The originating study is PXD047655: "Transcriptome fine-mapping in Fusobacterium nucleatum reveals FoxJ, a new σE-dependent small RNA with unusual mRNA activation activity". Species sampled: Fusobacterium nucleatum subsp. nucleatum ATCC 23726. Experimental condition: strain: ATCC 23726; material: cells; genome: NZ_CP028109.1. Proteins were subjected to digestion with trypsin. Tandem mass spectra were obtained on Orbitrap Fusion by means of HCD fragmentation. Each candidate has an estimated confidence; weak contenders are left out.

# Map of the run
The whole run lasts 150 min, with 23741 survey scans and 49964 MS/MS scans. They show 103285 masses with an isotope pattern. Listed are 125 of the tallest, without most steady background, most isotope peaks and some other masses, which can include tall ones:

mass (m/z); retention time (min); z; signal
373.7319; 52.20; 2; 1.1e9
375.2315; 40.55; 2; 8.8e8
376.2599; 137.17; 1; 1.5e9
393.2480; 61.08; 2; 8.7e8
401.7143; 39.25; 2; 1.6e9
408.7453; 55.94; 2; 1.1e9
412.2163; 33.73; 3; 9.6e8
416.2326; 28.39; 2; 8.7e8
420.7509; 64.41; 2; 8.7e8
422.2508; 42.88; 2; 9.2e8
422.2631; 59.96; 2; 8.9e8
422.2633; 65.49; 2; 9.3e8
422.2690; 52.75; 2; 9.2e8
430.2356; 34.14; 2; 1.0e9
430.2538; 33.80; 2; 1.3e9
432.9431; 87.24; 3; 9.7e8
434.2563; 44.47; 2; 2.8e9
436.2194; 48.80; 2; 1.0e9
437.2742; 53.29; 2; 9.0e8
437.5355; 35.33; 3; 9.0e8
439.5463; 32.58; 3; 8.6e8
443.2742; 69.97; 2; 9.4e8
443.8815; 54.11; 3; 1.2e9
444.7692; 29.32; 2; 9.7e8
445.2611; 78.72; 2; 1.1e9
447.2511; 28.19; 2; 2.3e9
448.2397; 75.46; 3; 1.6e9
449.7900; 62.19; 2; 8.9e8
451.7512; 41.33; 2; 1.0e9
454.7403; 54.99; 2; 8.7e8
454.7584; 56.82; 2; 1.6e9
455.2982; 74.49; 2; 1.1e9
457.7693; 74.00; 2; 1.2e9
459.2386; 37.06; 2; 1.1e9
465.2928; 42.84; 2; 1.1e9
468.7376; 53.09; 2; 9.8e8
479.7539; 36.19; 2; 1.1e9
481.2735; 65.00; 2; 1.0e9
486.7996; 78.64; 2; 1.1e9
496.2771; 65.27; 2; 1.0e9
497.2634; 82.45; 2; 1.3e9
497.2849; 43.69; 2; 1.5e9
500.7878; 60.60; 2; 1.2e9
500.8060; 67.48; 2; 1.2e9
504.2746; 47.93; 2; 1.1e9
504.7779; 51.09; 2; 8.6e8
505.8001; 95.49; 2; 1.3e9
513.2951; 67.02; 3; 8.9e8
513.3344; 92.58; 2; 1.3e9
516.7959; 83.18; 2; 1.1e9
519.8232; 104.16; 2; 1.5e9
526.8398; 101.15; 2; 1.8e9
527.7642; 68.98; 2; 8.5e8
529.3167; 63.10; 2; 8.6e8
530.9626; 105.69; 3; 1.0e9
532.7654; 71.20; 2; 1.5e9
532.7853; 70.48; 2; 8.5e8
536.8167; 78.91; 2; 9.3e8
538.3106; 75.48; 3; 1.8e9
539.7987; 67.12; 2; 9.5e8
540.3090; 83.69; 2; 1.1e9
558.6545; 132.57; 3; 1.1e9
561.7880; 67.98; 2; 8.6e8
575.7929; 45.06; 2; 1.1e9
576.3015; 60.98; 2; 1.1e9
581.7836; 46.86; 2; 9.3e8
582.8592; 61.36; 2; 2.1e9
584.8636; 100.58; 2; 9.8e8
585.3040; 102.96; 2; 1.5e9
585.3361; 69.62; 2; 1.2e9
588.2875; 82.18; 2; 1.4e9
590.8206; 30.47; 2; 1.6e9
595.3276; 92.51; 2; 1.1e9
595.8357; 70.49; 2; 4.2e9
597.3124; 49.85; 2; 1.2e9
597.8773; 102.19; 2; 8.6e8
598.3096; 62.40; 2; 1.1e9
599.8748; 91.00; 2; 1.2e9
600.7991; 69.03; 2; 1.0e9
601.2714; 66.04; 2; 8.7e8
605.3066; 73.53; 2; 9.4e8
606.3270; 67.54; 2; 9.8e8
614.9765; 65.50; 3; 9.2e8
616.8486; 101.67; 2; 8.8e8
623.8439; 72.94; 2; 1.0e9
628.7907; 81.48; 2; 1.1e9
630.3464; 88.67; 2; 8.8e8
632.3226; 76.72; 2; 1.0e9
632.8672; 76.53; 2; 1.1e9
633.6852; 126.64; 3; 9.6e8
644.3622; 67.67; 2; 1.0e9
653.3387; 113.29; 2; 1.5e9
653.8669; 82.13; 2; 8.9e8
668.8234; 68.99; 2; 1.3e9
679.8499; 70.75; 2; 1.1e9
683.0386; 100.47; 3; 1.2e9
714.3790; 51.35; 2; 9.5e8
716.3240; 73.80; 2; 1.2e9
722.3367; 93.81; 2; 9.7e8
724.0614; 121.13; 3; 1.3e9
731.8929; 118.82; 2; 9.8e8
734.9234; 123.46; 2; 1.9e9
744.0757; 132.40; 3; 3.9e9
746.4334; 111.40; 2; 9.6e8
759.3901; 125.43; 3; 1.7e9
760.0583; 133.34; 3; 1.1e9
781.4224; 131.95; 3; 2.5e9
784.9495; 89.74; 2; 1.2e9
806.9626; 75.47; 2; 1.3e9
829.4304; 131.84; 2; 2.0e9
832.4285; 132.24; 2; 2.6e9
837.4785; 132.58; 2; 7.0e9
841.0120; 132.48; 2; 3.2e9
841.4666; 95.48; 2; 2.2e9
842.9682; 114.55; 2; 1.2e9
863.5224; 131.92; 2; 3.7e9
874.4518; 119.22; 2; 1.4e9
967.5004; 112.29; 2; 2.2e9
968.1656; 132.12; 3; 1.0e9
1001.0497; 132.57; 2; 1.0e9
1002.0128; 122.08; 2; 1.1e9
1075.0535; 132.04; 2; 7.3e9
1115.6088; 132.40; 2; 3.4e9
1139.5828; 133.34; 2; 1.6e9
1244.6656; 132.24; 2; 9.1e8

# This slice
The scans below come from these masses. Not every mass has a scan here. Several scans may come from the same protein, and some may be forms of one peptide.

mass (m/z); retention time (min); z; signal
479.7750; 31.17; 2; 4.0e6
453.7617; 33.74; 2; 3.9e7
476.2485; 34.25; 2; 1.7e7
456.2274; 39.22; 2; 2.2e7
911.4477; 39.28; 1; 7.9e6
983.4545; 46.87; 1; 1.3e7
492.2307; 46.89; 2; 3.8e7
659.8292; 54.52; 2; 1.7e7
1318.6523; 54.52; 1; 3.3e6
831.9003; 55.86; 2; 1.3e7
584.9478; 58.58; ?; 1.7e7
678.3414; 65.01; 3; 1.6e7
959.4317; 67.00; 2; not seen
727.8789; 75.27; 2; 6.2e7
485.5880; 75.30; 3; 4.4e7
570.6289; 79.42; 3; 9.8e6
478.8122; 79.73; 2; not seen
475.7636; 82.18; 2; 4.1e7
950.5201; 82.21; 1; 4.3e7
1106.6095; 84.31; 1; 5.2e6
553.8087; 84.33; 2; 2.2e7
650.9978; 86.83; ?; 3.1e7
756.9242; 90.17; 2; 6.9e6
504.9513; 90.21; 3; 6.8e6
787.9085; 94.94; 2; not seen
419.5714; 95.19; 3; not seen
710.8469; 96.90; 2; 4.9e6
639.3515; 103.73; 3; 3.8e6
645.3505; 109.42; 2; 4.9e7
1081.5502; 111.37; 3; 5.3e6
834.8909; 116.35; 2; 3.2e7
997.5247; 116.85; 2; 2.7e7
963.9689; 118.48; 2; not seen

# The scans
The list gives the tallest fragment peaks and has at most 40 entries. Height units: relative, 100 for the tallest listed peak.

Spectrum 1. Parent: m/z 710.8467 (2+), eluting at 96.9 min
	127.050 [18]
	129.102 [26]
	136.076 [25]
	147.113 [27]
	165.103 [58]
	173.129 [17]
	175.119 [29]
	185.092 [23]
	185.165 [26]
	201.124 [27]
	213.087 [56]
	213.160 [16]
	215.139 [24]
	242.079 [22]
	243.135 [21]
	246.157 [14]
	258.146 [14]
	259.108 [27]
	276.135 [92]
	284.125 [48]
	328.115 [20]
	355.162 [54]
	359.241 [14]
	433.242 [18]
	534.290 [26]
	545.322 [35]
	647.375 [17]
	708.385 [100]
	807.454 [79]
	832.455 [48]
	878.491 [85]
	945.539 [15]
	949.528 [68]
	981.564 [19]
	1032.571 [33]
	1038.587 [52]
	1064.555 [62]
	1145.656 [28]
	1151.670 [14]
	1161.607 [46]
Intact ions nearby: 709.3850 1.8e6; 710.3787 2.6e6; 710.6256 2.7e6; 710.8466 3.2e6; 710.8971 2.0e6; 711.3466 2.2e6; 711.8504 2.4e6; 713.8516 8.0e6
Interpreted peaks:
ion	m/z
y5	708.385
y7	878.491
y6	807.454
y8	949.528
y9	1064.555
int. DP	213.087
int. PDAA	355.162
int. PDA	284.125
y10	1161.607
y4	545.322
y1	175.119
imm Y	136.076
int. DP-CO	185.092
b3-H2O	242.079
int. DPD	328.115
b2-H2O	127.050
y3	359.241
y2	246.157
First choice: GSDPDAAVYWLAR
Match probability: 0.99
From: Recombination factor protein RarA (HMPREF0397_0137, D5RAA2)
Looks chimeric with: FQLSLGQLTNTAK (2+, m/z 710.89): y1 147.113, b2 276.135, y4 433.242, y5 534.290, y6 647.375, y8 832.455, y9 945.539, y10 1032.571, y11 1145.656

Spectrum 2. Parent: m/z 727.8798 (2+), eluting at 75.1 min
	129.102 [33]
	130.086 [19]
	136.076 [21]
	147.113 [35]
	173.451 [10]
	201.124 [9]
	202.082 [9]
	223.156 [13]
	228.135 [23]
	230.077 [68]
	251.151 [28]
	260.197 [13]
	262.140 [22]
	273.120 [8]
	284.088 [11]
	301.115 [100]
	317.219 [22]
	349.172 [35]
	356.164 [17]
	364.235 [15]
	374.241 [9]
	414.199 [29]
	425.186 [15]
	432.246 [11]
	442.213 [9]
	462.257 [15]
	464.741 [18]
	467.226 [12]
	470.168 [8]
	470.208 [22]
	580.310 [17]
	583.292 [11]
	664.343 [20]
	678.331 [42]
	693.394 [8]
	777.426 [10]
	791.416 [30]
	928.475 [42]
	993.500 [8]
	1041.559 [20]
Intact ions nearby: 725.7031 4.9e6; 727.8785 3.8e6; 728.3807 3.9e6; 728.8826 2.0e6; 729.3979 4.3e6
Interpreted peaks:
ion	m/z
b3	301.115
b2	230.077
y6	678.331
y8	928.475
y3	349.172
y1	147.113
y1-H2O	129.102
y7	791.416
b4	414.199
int. LH	251.151
y2	262.140
y9	1041.559
b6	664.343
y1-NH3	130.086
y8^2	464.741
int. LLH	364.235
y4	462.257
int. LH-CO	223.156
int. HISE	467.226
b3-NH3	284.088
b7	777.426
int. IS	201.124
a2	202.082
a3	273.120
b9	993.500
First choice: NDALLHISEISDK
Match probability: 0.99
From: Tex-like protein N-terminal domain protein (HMPREF0397_1448, D5RE13)

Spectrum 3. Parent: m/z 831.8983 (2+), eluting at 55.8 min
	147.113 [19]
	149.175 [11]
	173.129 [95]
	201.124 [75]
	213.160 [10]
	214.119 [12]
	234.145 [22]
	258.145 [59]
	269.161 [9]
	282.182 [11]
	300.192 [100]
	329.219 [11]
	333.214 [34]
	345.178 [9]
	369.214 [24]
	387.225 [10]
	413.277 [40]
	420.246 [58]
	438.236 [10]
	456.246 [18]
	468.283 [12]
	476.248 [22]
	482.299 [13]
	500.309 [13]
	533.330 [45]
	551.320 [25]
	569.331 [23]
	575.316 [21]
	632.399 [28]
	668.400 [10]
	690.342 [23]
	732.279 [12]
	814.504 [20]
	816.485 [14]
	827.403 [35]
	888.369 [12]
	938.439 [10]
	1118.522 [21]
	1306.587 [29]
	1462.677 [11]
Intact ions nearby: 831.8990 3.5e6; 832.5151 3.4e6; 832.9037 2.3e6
Interpreted peaks:
ion	m/z
a2	173.129
b2	201.124
b3	258.145
y7	827.403
y11	1306.587
y6	690.342
y4	476.248
y2	234.145
y5	575.316
y9	1118.522
y1	147.113
int. VN	214.119
y13	1462.677
y8-NH3	938.439
y3-NH3	345.178
First choice: SIGVGMYQHDVNQSK
Match probability: 0.99
From: Tex-like protein N-terminal domain protein (HMPREF0397_1448, D5RE13)

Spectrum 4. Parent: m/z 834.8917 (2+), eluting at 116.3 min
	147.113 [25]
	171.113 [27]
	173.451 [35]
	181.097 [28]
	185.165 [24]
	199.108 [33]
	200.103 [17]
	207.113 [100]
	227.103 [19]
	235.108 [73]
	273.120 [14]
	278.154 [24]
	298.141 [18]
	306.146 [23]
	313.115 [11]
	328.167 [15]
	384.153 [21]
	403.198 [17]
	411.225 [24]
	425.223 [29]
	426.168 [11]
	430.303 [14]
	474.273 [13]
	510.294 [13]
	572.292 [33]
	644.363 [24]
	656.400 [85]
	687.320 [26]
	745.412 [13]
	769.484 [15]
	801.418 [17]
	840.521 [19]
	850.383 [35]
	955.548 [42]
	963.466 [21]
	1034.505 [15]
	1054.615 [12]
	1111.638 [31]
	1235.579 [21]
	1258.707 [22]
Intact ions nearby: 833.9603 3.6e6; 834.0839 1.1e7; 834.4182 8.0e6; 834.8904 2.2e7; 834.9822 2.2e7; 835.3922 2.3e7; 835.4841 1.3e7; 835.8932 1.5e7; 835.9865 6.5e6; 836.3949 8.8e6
Interpreted peaks:
ion	m/z
a2	207.113
b2	235.108
y6	850.383
y4	572.292
y3	425.223
y5	687.320
y1	147.113
y2	278.154
b3	306.146
y7	963.466
y10	1235.579
int. AQ	200.103
y8	1034.505
int. SNA	273.120
int. YDF	426.168
First choice: AYAQSNALYDFFMK
Match probability: 0.99
From: Lipoprotein (HMPREF0397_0096, D5RA61)
Looks chimeric with: VLPTFGVDALPEALVK (2+, m/z 834.98): y4 430.303, y6 656.400, y7 769.484, y8 840.521, y9 955.548, y10 1054.615, y11 1111.638, y12 1258.707

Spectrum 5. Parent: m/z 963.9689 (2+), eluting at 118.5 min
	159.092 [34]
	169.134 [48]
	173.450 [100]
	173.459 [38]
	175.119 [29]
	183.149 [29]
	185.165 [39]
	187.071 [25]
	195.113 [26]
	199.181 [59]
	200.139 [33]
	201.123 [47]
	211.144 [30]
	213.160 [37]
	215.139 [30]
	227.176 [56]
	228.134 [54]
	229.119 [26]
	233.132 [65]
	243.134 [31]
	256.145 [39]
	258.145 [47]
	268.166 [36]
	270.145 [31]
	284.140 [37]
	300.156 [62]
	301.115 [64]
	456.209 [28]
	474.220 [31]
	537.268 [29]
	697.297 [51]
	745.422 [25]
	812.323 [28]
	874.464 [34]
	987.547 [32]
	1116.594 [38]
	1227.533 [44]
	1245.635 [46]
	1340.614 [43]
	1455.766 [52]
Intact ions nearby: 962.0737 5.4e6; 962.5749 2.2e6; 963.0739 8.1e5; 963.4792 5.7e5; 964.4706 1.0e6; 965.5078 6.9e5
Interpreted peaks:
ion	m/z
int. LGE	300.156
y5	697.297
y2-H2O	258.145
y10	1227.533
y11	1340.614
b5	474.220
b3-H2O	270.145
y4	537.268
y6	812.323
b5-H2O	456.209
First choice: SSLGEIISNTLDC(+57.02)NFEK
Match probability: 0.90
From: Recombination factor protein RarA (HMPREF0397_0137, D5RAA2)

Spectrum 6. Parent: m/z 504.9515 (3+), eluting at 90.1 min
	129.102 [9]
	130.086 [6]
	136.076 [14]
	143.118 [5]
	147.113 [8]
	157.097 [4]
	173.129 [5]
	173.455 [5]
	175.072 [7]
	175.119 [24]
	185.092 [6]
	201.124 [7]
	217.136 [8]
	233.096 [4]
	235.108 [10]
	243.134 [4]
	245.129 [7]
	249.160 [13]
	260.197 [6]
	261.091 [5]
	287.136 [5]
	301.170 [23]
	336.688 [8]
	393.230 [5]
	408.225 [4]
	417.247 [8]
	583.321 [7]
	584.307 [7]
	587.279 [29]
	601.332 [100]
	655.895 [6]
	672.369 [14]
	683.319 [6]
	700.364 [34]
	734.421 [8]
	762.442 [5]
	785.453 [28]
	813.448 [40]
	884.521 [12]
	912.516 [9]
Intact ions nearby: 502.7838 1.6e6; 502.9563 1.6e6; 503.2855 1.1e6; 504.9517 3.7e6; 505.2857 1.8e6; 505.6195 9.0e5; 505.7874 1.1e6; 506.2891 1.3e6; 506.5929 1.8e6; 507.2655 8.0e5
Interpreted peaks:
ion	m/z
y5	601.332
b7	813.448
b6	700.364
b5	587.279
a7	785.453
y1	175.119
y5^2	301.170
a6	672.369
a8	884.521
b8	912.516
y3	417.247
a2	175.072
y5-NH3	584.307
y5-H2O	583.321
int. SL	201.124
int. PS	185.092
y11^2	655.895
y2-NH3	287.136
int. SL-CO	173.129
int. PS-CO	157.097
int. IE	243.134
First choice: DSLDRLIVPSIER
Match probability: 0.99
From: Tex-like protein N-terminal domain protein (HMPREF0397_1448, D5RE13)

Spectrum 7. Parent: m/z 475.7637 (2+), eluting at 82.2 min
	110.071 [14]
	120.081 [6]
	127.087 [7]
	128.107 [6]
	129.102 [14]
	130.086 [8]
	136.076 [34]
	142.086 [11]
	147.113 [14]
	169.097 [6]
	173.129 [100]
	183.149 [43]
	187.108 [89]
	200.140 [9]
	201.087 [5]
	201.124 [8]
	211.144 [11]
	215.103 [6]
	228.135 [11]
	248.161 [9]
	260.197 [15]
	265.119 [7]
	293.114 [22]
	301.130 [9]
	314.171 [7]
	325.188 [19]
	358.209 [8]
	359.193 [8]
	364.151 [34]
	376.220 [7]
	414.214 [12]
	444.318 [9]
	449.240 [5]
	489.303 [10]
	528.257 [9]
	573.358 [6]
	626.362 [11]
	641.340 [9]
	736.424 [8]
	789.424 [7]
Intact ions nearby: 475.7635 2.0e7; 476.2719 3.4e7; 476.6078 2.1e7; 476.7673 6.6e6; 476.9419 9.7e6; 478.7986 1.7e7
Interpreted peaks:
ion	m/z
a2	187.108
imm Y	136.076
int. YEA	364.151
y2	260.197
y1-H2O	129.102
y1	147.113
y4	444.318
y6	736.424
y1-NH3	130.086
int. EAL	314.171
b2	215.103
y5	573.358
First choice: DVYEALLK
Match probability: 0.99
From: Tex-like protein N-terminal domain protein (HMPREF0397_1448, D5RE13)
Looks chimeric with: SLPINLYHIQTK (3+, m/z 476.27): b2 201.124, y2 248.161, y3 376.220, y4 489.303, y5 626.362, y6 789.424

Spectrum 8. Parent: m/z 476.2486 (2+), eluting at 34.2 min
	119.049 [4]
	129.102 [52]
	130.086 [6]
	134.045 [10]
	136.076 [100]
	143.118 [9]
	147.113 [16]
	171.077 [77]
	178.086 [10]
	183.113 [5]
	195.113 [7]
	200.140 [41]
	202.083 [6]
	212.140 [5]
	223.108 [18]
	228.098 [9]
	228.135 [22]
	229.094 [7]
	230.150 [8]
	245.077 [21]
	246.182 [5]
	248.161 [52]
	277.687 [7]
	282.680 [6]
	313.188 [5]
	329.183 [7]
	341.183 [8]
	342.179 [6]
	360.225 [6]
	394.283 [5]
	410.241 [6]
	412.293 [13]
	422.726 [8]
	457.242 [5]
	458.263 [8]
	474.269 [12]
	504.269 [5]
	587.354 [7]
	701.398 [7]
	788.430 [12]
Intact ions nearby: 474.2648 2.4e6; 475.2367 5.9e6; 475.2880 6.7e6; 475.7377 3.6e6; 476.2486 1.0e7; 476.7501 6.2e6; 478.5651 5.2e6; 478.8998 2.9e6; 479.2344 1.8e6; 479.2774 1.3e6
Interpreted peaks:
ion	m/z
imm Y	136.076
y1-H2O	129.102
a2	223.108
y1	147.113
y4	474.269
y7	788.430
y6	701.398
y5	587.354
y1-NH3	130.086
y3	360.225
int. NIN	342.179
y4-NH3	457.242
y2	246.182
First choice: YSNINNVK
Match probability: 0.99
From: Lipoprotein (HMPREF0397_0096, D5RA61)

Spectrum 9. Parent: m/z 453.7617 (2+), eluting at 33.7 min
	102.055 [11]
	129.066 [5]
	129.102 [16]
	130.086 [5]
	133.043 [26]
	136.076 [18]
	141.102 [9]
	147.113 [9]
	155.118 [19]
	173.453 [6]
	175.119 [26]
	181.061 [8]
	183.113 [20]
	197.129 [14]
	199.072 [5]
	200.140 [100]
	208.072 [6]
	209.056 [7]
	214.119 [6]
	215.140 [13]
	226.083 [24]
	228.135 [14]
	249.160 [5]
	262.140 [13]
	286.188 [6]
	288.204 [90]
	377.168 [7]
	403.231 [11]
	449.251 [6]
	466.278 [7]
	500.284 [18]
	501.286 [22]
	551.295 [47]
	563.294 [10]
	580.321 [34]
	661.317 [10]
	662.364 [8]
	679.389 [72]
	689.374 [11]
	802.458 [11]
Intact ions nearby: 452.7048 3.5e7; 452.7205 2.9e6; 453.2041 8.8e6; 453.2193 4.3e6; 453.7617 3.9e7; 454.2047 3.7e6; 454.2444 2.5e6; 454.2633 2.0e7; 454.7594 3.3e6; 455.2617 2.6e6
Interpreted peaks:
ion	m/z
a2	200.140
y5	679.389
y4	580.321
imm Y	136.076
y1-H2O	129.102
b2	228.135
y4-NH3	563.294
y1	147.113
y5-NH3	662.364
y3	466.278
y2-NH3	286.188
y3-NH3	449.251
y1-NH3	130.086
First choice: NIVNYRK
Match probability: 0.99
From: Tex-like protein N-terminal domain protein (HMPREF0397_1448, D5RE13)

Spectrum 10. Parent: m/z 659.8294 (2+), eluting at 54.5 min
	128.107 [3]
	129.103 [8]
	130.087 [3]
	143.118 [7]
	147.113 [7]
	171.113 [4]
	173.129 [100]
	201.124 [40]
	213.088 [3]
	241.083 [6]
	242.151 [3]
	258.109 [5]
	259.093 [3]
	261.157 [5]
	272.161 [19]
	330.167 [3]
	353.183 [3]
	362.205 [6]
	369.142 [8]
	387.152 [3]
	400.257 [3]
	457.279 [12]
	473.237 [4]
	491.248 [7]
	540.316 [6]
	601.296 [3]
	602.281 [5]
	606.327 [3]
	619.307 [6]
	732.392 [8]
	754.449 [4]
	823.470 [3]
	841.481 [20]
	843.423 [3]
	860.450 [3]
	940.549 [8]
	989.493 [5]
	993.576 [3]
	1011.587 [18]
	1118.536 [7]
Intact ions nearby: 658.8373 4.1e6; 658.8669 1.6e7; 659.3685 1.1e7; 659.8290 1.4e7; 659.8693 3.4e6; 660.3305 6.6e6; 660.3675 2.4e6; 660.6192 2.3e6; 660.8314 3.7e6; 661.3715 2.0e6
Interpreted peaks:
ion	m/z
a2	173.129
b2	201.124
y1-H2O	129.103
int. EEQ-H2O	369.142
y6	732.392
y9	1118.536
y4	491.248
y1	147.113
y5	619.307
y3	362.205
int. EE-H2O	241.083
y5-NH3	602.281
y2	261.157
int. EQ	258.109
y8	989.493
y4-H2O	473.237
int. EEQ	387.152
y7	860.450
y1-NH3	130.087
int. QL	242.151
int. EE	259.093
b3	330.167
y5-H2O	601.296
y7-NH3	843.423
First choice: SIEEQLQETNK
Match probability: 0.99
From: Lipoprotein (HMPREF0397_0096, D5RA61)

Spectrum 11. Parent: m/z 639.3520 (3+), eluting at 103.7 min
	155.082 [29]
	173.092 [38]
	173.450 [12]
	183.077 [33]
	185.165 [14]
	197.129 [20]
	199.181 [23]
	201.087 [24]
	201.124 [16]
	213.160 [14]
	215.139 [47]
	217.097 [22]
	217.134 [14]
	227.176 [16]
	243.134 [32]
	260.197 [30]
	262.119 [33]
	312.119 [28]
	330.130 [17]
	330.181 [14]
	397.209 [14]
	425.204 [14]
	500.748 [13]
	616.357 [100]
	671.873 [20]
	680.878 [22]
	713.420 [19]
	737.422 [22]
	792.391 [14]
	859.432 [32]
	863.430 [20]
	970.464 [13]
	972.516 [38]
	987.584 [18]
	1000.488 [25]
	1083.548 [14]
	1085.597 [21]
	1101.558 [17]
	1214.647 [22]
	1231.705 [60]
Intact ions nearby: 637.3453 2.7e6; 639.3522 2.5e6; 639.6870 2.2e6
Interpreted peaks:
ion	m/z
y10^2	616.357
y10	1231.705
int. EI-CO	215.139
a2	173.092
b2-H2O	183.077
int. EI	243.134
y2	260.197
b3-H2O	312.119
b2	201.087
int. IL-CO	199.181
y11^2	680.878
y12^2	737.422
y11-H2O^2	671.873
y8	987.584
b3	330.130
int. IL	227.176
int. SL	201.124
b4-H2O	425.204
First choice: EAEILEPFSLREEIIK
Match probability: 0.90
From: Uncharacterized protein (HMPREF0397_0142, D5RAA7)

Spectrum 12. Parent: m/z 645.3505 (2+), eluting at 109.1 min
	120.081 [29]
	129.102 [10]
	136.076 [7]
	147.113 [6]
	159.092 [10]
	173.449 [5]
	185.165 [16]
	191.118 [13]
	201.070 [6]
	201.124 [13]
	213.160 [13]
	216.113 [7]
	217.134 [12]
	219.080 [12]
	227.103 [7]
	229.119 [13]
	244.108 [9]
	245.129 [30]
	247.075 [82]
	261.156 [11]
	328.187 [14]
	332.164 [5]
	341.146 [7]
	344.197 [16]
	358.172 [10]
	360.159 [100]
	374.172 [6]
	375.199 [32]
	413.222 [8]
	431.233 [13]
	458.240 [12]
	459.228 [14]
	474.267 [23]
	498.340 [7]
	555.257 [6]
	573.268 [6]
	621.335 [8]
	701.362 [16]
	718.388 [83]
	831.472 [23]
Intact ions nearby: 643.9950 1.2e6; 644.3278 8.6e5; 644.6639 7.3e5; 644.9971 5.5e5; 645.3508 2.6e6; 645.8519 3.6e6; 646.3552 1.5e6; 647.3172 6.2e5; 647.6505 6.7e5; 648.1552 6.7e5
Interpreted peaks:
ion	m/z
b3	360.159
y6	718.388
b2	247.075
y3	375.199
int. PF	245.129
imm F	120.081
y4	474.267
y7	831.472
int. LV-CO	185.165
y6-NH3	701.362
int. PFV	344.197
int. DLV	328.187
b4	459.228
a4	431.233
int. DL-CO	201.124
int. LV	213.160
int. DL	229.119
int. PFVN	458.240
a2	219.080
int. PF-CO	217.134
y2	261.156
y3-NH3	358.172
y1-H2O	129.102
y5	621.335
y1	147.113
a3	332.164
First choice: MDLVIPFVNNK
Match probability: 0.99
From: Lipoprotein (HMPREF0397_0096, D5RA61)

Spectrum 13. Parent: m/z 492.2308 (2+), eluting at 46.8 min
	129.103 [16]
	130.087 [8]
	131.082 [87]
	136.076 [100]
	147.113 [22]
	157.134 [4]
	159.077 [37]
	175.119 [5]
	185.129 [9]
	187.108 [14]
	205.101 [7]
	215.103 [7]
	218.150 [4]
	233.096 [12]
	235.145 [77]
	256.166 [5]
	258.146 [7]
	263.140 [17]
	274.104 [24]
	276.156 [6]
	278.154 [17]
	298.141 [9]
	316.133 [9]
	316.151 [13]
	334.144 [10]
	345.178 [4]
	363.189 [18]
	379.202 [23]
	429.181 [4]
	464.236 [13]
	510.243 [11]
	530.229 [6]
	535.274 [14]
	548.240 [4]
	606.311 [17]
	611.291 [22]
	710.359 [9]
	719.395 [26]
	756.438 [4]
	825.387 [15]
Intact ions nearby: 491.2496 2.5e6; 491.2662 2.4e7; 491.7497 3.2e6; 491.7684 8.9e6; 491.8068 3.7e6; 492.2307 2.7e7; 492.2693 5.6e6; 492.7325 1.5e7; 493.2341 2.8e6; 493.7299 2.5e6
Interpreted peaks:
ion	m/z
a2	131.082
b2	159.077
b3	274.104
y3	379.202
y1	147.113
y5	611.291
y2	278.154
y1-H2O	129.103
y7	825.387
int. DVT	316.151
y4	510.243
int. TMT	334.144
int. TMT-H2O	316.133
y6	710.359
int. DVT-H2O	298.141
y1-NH3	130.087
First choice: SADVTMTMK
Match probability: 0.99
From: Lipoprotein (HMPREF0397_0096, D5RA61)
Looks chimeric with: YVLAATSEK (2+, m/z 491.27): b2 263.140, y2 276.156, y3 363.189, y4 464.236, y5 535.274, y6 606.311, y7 719.395

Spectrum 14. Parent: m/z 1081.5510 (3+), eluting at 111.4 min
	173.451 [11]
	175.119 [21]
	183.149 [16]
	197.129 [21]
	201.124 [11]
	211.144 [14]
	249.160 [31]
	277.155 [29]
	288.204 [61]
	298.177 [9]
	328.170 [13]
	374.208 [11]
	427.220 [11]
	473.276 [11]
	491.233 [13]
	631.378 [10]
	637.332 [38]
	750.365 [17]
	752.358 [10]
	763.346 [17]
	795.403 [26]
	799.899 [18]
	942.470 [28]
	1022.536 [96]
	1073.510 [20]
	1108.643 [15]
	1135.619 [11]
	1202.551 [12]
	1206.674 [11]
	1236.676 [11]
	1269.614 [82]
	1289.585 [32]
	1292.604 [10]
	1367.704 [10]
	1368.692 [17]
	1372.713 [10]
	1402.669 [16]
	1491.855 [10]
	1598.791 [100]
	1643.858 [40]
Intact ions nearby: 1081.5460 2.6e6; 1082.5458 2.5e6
Interpreted peaks: none
First choice: not identified

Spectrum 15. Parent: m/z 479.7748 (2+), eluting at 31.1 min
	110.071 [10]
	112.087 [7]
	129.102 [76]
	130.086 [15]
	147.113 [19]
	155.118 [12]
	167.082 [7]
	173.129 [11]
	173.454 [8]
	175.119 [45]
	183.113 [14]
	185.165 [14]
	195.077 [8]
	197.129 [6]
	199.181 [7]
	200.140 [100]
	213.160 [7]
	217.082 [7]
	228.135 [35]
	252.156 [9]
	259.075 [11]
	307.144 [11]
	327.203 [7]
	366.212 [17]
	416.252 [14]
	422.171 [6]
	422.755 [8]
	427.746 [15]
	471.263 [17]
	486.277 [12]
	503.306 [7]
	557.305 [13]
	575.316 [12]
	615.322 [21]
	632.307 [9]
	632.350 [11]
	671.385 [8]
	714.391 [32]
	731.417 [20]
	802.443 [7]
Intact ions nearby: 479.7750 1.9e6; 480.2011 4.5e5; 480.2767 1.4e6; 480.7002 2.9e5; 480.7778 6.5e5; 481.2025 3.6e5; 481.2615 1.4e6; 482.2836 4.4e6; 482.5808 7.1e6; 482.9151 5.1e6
Interpreted peaks:
ion	m/z
a2	200.140
y1	175.119
b2	228.135
y6-NH3	714.391
y5-NH3	615.322
y6	731.417
precursor-NH3^2	471.263
y6^2	366.212
int. IV-CO	185.165
y4-NH3	486.277
y5	632.350
y4^2	252.156
y7^2	422.755
int. IV	213.160
y4	503.306
imm R-NH3	112.087
b3	327.203
First choice: NIVETARR
Match probability: 0.98
From: Recombination factor protein RarA (HMPREF0397_0137, D5RAA2)

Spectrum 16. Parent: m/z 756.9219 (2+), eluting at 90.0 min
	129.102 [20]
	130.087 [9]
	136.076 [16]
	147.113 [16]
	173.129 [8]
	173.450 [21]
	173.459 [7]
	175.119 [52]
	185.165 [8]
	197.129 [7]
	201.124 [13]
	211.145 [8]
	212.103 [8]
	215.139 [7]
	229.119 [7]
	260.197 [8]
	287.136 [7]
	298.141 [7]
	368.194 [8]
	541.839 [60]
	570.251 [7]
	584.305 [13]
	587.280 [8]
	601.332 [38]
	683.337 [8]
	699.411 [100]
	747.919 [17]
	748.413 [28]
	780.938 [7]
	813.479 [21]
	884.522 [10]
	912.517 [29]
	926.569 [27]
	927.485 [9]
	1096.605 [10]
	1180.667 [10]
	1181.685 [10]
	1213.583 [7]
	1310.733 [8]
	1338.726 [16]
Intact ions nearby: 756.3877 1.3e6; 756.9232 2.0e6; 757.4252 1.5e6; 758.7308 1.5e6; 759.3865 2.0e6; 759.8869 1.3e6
Same neutral mass as scan 6, at another charge and at about the same time. The peaks in common include that scan's b5, b8, y1 and y5.
Interpreted peaks:
ion	m/z
y12^2	699.411
y9^2	541.839
y1	175.119
y5	601.332
b8	912.517
precursor-NH3^2	748.413
y8	926.569
y7	813.479
precursor-H2O^2	747.919
b12	1338.726
int. SL	201.124
y5-NH3	584.305
a8	884.522
b10	1096.605
y10-NH3	1180.667
b5	587.280
b6-NH3	683.337
a12	1310.733
int. SL-CO	173.129
b3-H2O	298.141
y2-NH3	287.136
b5-NH3	570.251
int. VP	197.129
int. LD	229.119
First choice: DSLDRLIVPSIER
Match probability: 0.99
From: Tex-like protein N-terminal domain protein (HMPREF0397_1448, D5RE13)

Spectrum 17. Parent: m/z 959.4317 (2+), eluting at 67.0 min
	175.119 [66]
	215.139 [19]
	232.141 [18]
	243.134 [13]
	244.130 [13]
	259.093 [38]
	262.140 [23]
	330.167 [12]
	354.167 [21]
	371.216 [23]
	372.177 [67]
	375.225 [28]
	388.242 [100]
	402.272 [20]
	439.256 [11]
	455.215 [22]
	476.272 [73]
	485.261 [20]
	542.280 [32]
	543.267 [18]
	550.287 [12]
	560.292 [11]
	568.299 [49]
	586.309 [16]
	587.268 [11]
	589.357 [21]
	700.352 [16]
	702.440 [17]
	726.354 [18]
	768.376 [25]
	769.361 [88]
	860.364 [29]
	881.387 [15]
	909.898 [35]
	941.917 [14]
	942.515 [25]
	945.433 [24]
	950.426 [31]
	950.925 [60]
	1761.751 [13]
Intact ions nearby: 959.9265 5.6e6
Interpreted peaks: none
First choice: no peptide assigned

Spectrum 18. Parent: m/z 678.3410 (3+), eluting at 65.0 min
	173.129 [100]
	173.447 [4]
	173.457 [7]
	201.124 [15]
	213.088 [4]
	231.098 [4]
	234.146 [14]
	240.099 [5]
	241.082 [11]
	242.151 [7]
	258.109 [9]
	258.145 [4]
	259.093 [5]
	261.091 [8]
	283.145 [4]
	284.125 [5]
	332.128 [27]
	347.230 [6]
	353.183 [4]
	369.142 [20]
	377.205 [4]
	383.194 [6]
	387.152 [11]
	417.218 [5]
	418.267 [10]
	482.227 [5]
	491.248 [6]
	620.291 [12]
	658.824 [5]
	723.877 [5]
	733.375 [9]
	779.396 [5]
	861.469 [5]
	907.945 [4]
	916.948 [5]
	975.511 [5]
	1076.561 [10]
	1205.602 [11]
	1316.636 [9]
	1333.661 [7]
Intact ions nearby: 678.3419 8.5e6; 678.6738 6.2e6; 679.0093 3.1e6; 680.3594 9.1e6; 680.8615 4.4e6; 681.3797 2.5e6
Compared with scan 10, this peptide measures about 714.36 Da heavier. Recurring here: scan 10's b2. Moved by the same mass: that scan's y1 to 861.469 (y7 here), y2 to 975.511 (y8 here), y3 to 1076.561 (y9 here), y4 to 1205.602 (y10 here), y5 to 1333.661 (y11 here).
Interpreted peaks:
ion	m/z
a2	173.129
int. EEQ-H2O	369.142
b2	201.124
y5	620.291
y10	1205.602
int. EE-H2O	241.082
int. EEQ	387.152
y9	1076.561
y6	733.375
int. EQ	258.109
y11-NH3	1316.636
int. QL	242.151
y11	1333.661
y4	491.248
y13-NH3^2	779.396
y15^2	916.948
y11-NH3^2	658.824
int. EQ-H2O	240.099
y12^2	723.877
y8	975.511
y7	861.469
int. EE	259.093
y2-H2O	258.145
int. ET-H2O	213.088
y15-H2O^2	907.945
y3	377.205
int. ET	231.098
First choice: SIEEQLQETNKIENTEK
Match probability: 0.99
From: Lipoprotein (HMPREF0397_0096, D5RA61)

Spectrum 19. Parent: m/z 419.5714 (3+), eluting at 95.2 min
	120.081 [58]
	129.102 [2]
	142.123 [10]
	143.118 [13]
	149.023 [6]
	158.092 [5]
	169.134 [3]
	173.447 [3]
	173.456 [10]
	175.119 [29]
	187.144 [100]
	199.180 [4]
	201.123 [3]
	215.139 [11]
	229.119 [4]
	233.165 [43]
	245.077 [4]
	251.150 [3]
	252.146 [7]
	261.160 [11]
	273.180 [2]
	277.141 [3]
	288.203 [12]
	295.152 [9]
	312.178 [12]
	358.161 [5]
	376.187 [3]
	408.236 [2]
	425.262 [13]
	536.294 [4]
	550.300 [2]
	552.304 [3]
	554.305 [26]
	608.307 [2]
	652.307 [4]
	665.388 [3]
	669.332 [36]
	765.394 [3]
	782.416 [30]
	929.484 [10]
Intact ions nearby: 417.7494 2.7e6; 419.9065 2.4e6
Interpreted peaks:
ion	m/z
a2	187.144
imm F	120.081
int. LF-CO	233.165
y5	669.332
y6	782.416
y1	175.119
y4	554.305
y3	425.262
y2	312.178
int. LF	261.160
b2	215.139
y7	929.484
y2-NH3	295.152
int. LDE	358.161
y1-NH3	158.092
y5-NH3	652.307
int. LD	229.119
y4-H2O	536.294
int. DE	245.077
int. IH	251.150
int. FLD	376.187
int. LD-CO	201.123
y6-NH3	765.394
y3-NH3	408.236
First choice: TILFLDEIHR
Match probability: 0.99
From: Recombination factor protein RarA (HMPREF0397_0137, D5RAA2)

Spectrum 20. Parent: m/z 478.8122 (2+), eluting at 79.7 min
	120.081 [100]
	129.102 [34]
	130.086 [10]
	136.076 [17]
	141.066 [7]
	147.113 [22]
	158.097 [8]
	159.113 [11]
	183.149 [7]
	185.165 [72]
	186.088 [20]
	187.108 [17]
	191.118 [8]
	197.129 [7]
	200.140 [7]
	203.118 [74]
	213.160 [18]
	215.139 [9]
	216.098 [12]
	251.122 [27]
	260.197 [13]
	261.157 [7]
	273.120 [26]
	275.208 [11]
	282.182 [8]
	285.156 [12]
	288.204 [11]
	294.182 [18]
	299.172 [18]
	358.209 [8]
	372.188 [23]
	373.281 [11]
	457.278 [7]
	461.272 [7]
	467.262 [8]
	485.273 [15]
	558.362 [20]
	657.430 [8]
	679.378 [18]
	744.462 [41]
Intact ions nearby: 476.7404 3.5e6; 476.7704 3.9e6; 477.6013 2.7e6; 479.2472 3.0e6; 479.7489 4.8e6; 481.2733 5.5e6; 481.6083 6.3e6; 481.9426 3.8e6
Interpreted peaks:
ion	m/z
a2	185.165
y7	744.462
y1-H2O	129.102
int. SVGQ	372.188
y1	147.113
y5	558.362
int. GQI	299.172
b2	213.160
y2	260.197
int. VGQ	285.156
y3	373.281
y1-NH3	130.086
b3-H2O	282.182
y6	657.430
First choice: VLSVGQIIK
Match probability: 0.99
From: Tex-like protein N-terminal domain protein (HMPREF0397_1448, D5RE13)

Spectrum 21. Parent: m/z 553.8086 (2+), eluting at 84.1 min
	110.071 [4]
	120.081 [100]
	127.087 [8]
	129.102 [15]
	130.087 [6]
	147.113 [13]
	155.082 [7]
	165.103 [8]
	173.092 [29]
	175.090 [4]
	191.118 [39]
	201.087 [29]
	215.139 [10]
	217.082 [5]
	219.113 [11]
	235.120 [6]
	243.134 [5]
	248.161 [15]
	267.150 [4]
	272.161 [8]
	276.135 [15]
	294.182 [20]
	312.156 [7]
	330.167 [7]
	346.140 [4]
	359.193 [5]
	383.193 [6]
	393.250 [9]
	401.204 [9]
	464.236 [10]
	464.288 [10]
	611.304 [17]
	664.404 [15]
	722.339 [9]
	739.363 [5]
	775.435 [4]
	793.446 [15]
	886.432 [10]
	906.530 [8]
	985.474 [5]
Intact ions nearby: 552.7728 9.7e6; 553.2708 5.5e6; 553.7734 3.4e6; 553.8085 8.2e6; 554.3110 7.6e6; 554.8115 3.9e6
Interpreted peaks:
ion	m/z
imm F	120.081
b2	201.087
a2	173.092
y2	294.182
y6	664.404
y1-H2O	129.102
y7	793.446
y1	147.113
y4	464.288
int. EI-CO	215.139
int. ESIA	401.204
y3	393.250
int. SIA	272.161
y8	906.530
int. IES-H2O	312.156
int. IES	330.167
y1-NH3	130.087
int. EI	243.134
int. ES	217.082
y7-H2O	775.435
First choice: AEIESIAVFK
Match probability: 0.99
From: Tex-like protein N-terminal domain protein (HMPREF0397_1448, D5RE13)
Looks chimeric with: AFFQFSETK (2+, m/z 552.77): b2 219.113, y2 248.161, y4 464.236, y5 611.304, y6 739.363, y7 886.432

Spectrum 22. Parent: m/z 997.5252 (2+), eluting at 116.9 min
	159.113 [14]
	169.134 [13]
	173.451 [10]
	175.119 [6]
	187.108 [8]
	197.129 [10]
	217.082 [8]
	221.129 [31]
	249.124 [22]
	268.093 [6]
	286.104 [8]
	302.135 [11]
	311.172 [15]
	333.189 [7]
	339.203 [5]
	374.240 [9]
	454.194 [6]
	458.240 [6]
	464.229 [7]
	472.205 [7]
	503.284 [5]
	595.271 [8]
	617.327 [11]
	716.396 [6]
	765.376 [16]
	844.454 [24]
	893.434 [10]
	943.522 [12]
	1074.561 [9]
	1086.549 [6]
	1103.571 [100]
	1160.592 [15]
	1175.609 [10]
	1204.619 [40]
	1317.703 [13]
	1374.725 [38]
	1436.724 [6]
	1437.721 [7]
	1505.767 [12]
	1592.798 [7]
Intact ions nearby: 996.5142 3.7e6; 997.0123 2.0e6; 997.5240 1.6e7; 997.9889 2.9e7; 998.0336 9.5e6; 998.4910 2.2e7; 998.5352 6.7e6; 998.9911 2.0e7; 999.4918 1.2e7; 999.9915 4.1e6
Interpreted peaks:
ion	m/z
a2	221.129
y9	844.454
b2	249.124
int. PVN	311.172
y10	943.522
y6	617.327
y12	1175.609
y11	1074.561
y4	374.240
y14 isotope	1437.721
y14	1436.724
y7	716.396
int. PVNF	458.240
y5	503.284
First choice: TFLPVNFTMVGAVNEGGIK
Match probability: 0.99
From: Lipoprotein (HMPREF0397_0096, D5RA61)

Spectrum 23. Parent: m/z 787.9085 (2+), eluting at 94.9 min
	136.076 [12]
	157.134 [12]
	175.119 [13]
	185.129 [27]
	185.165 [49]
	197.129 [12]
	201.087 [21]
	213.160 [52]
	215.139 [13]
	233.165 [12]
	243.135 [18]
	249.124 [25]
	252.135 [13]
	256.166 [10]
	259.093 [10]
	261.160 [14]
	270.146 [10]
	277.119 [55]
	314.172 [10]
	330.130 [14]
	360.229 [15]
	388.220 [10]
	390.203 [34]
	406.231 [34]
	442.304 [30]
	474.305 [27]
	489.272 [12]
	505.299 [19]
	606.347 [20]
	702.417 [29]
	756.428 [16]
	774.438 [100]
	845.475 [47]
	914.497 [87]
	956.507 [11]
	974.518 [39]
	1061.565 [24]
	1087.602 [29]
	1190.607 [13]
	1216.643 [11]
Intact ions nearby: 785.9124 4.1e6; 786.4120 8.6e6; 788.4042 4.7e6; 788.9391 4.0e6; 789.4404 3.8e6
Interpreted peaks:
ion	m/z
y8	914.497
y6	702.417
y4	474.305
b2	185.129
y9	1061.565
int. AEE	330.130
y10	1190.607
y1	175.119
a2	157.134
b3	256.166
First choice: IAAEEFPDLDVTVR
Match probability: 0.99
From: Tex-like protein N-terminal domain protein (HMPREF0397_1448, D5RE13)
Looks chimeric with: VLFELEAPATVGTTK (2+, m/z 788.43): b2 213.160, b3 360.229, y4 406.231, b4 489.272, y5 505.299, y6 606.347, y8 774.438, y9 845.475, y10 974.518, y11 1087.602, y12 1216.643

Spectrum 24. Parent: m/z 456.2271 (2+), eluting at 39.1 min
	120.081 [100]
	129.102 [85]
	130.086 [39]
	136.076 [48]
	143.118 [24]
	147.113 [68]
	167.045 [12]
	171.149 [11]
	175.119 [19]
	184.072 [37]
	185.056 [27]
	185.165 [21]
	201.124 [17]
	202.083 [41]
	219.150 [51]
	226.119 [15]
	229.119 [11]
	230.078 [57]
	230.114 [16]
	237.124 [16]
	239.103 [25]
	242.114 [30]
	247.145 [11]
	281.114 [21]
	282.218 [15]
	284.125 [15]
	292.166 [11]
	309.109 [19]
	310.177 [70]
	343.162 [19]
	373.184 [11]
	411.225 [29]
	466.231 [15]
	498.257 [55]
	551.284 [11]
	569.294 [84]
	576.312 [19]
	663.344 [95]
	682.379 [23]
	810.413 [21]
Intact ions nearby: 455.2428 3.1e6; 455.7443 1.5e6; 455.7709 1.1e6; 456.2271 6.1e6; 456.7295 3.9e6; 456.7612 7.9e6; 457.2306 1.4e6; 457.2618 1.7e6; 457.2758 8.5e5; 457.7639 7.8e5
Interpreted peaks:
ion	m/z
y1-H2O	129.102
y5	569.294
y2	310.177
y1	147.113
b2	230.078
y4	498.257
imm Y	136.076
a2	202.083
y1-NH3	130.086
y3	411.225
y6	682.379
b3	343.162
int. DL-CO	201.124
y2-H2O	292.166
int. DL	229.119
y5-H2O	551.284
First choice: NDLASTYK
Match probability: 0.99
From: Tex-like protein N-terminal domain protein (HMPREF0397_1448, D5RE13)

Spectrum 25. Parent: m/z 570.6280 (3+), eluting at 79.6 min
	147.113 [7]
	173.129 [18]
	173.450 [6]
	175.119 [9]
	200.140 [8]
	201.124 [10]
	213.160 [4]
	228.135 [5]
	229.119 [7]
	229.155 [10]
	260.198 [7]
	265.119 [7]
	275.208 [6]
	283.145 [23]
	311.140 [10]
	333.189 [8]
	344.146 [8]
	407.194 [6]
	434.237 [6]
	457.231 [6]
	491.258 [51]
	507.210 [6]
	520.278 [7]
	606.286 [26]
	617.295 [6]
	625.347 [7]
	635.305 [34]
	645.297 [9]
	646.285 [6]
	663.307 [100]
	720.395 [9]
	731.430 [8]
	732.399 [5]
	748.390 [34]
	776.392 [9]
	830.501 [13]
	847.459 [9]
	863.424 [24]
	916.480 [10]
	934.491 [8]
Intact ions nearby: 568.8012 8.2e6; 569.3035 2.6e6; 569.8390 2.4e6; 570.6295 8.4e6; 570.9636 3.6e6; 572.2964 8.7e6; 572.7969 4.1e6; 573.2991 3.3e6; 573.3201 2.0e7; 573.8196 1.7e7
Interpreted peaks:
ion	m/z
y7	663.307
y5	491.258
b5	635.305
b6	748.390
y6	606.286
y9	863.424
int. SI-CO	173.129
b8-H2O	916.480
int. SI	201.124
y7-H2O	645.297
y1	175.119
a6	720.395
y8	776.392
b7	847.459
b8	934.491
int. DID	344.146
y3	333.189
b4	520.278
int. DI	229.119
int. DIDI	457.231
b3	407.194
b5-H2O	617.295
int. YDID	507.210
y4	434.237
y7-NH3	646.285
int. IV	213.160
First choice: KYDIDIVSIGN(+0.98)GTASR
Match probability: 0.99
From: Tex-like protein N-terminal domain protein (HMPREF0397_1448, D5RE13)

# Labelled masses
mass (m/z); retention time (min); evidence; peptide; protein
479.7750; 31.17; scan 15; NIVETARR; Recombination factor protein RarA (D5RAA2)
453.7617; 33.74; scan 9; NIVNYRK; Tex-like protein N-terminal domain protein (D5RE13)
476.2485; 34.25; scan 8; YSNINNVK; Lipoprotein (D5RA61)
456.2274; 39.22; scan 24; NDLASTYK; Tex-like protein N-terminal domain protein (D5RE13)
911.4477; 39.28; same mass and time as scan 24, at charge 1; NDLASTYK; Tex-like protein N-terminal domain protein (D5RE13)
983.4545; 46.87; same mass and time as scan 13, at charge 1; SADVTMTMK; Lipoprotein (D5RA61)
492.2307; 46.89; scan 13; SADVTMTMK; Lipoprotein (D5RA61)
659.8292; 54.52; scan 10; SIEEQLQETNK; Lipoprotein (D5RA61)
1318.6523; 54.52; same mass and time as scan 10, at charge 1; SIEEQLQETNK; Lipoprotein (D5RA61)
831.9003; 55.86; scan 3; SIGVGMYQHDVNQSK; Tex-like protein N-terminal domain protein (D5RE13)
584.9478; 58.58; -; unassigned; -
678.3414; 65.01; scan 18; SIEEQLQETNKIENTEK; Lipoprotein (D5RA61)
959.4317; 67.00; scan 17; unassigned; -
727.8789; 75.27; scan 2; NDALLHISEISDK; Tex-like protein N-terminal domain protein (D5RE13)
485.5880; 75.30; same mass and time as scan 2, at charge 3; NDALLHISEISDK; Tex-like protein N-terminal domain protein (D5RE13)
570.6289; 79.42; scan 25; KYDIDIVSIGN(+0.98)GTASR; Tex-like protein N-terminal domain protein (D5RE13)
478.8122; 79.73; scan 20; VLSVGQIIK; Tex-like protein N-terminal domain protein (D5RE13)
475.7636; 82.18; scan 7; DVYEALLK; Tex-like protein N-terminal domain protein (D5RE13)
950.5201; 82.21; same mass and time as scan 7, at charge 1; DVYEALLK; Tex-like protein N-terminal domain protein (D5RE13)
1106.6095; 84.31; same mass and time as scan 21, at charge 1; AEIESIAVFK; Tex-like protein N-terminal domain protein (D5RE13)
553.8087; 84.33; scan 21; AEIESIAVFK; Tex-like protein N-terminal domain protein (D5RE13)
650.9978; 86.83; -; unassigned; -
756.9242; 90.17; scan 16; DSLDRLIVPSIER; Tex-like protein N-terminal domain protein (D5RE13)
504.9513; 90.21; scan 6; DSLDRLIVPSIER; Tex-like protein N-terminal domain protein (D5RE13)
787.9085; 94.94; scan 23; IAAEEFPDLDVTVR; Tex-like protein N-terminal domain protein (D5RE13)
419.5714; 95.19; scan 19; TILFLDEIHR; Recombination factor protein RarA (D5RAA2)
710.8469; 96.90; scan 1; GSDPDAAVYWLAR; Recombination factor protein RarA (D5RAA2)
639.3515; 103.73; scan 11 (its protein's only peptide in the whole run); EAEILEPFSLREEIIK; Uncharacterized protein (D5RAA7) (rests on one peptide)
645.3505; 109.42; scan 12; MDLVIPFVNNK; Lipoprotein (D5RA61)
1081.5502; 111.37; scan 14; unassigned; -
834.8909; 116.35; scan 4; AYAQSNALYDFFMK; Lipoprotein (D5RA61)
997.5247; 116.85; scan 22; TFLPVNFTMVGAVNEGGIK; Lipoprotein (D5RA61)
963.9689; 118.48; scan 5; SSLGEIISNTLDC(+57.02)NFEK; Recombination factor protein RarA (D5RAA2)

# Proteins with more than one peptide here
- Scans 1, 5, 15 and 19: 4 peptides of Recombination factor protein RarA (HMPREF0397_0137, D5RAA2). These scans cover residues 62-78, 91-98, 107-116 and 252-264 of its 407 residues.
- Scans 2, 3, 6, 7, 9, 16, 20, 21, 23, 24 and 25: 10 peptides of Tex-like protein N-terminal domain protein (HMPREF0397_1448, D5RE13). These scans cover residues 259-266, 271-283, 293-302, 372-387, 422-435, 458-472, 513-519, 616-623, 673-685 and 693-701 of its 722 residues.
- Scans 4, 8, 10, 12, 13, 18 and 22: 7 peptides of Lipoprotein (HMPREF0397_0096, D5RA61). These scans cover residues 46-54, 86-96, 131-144, 199-217, 226-233 and 249-265 of its 273 residues.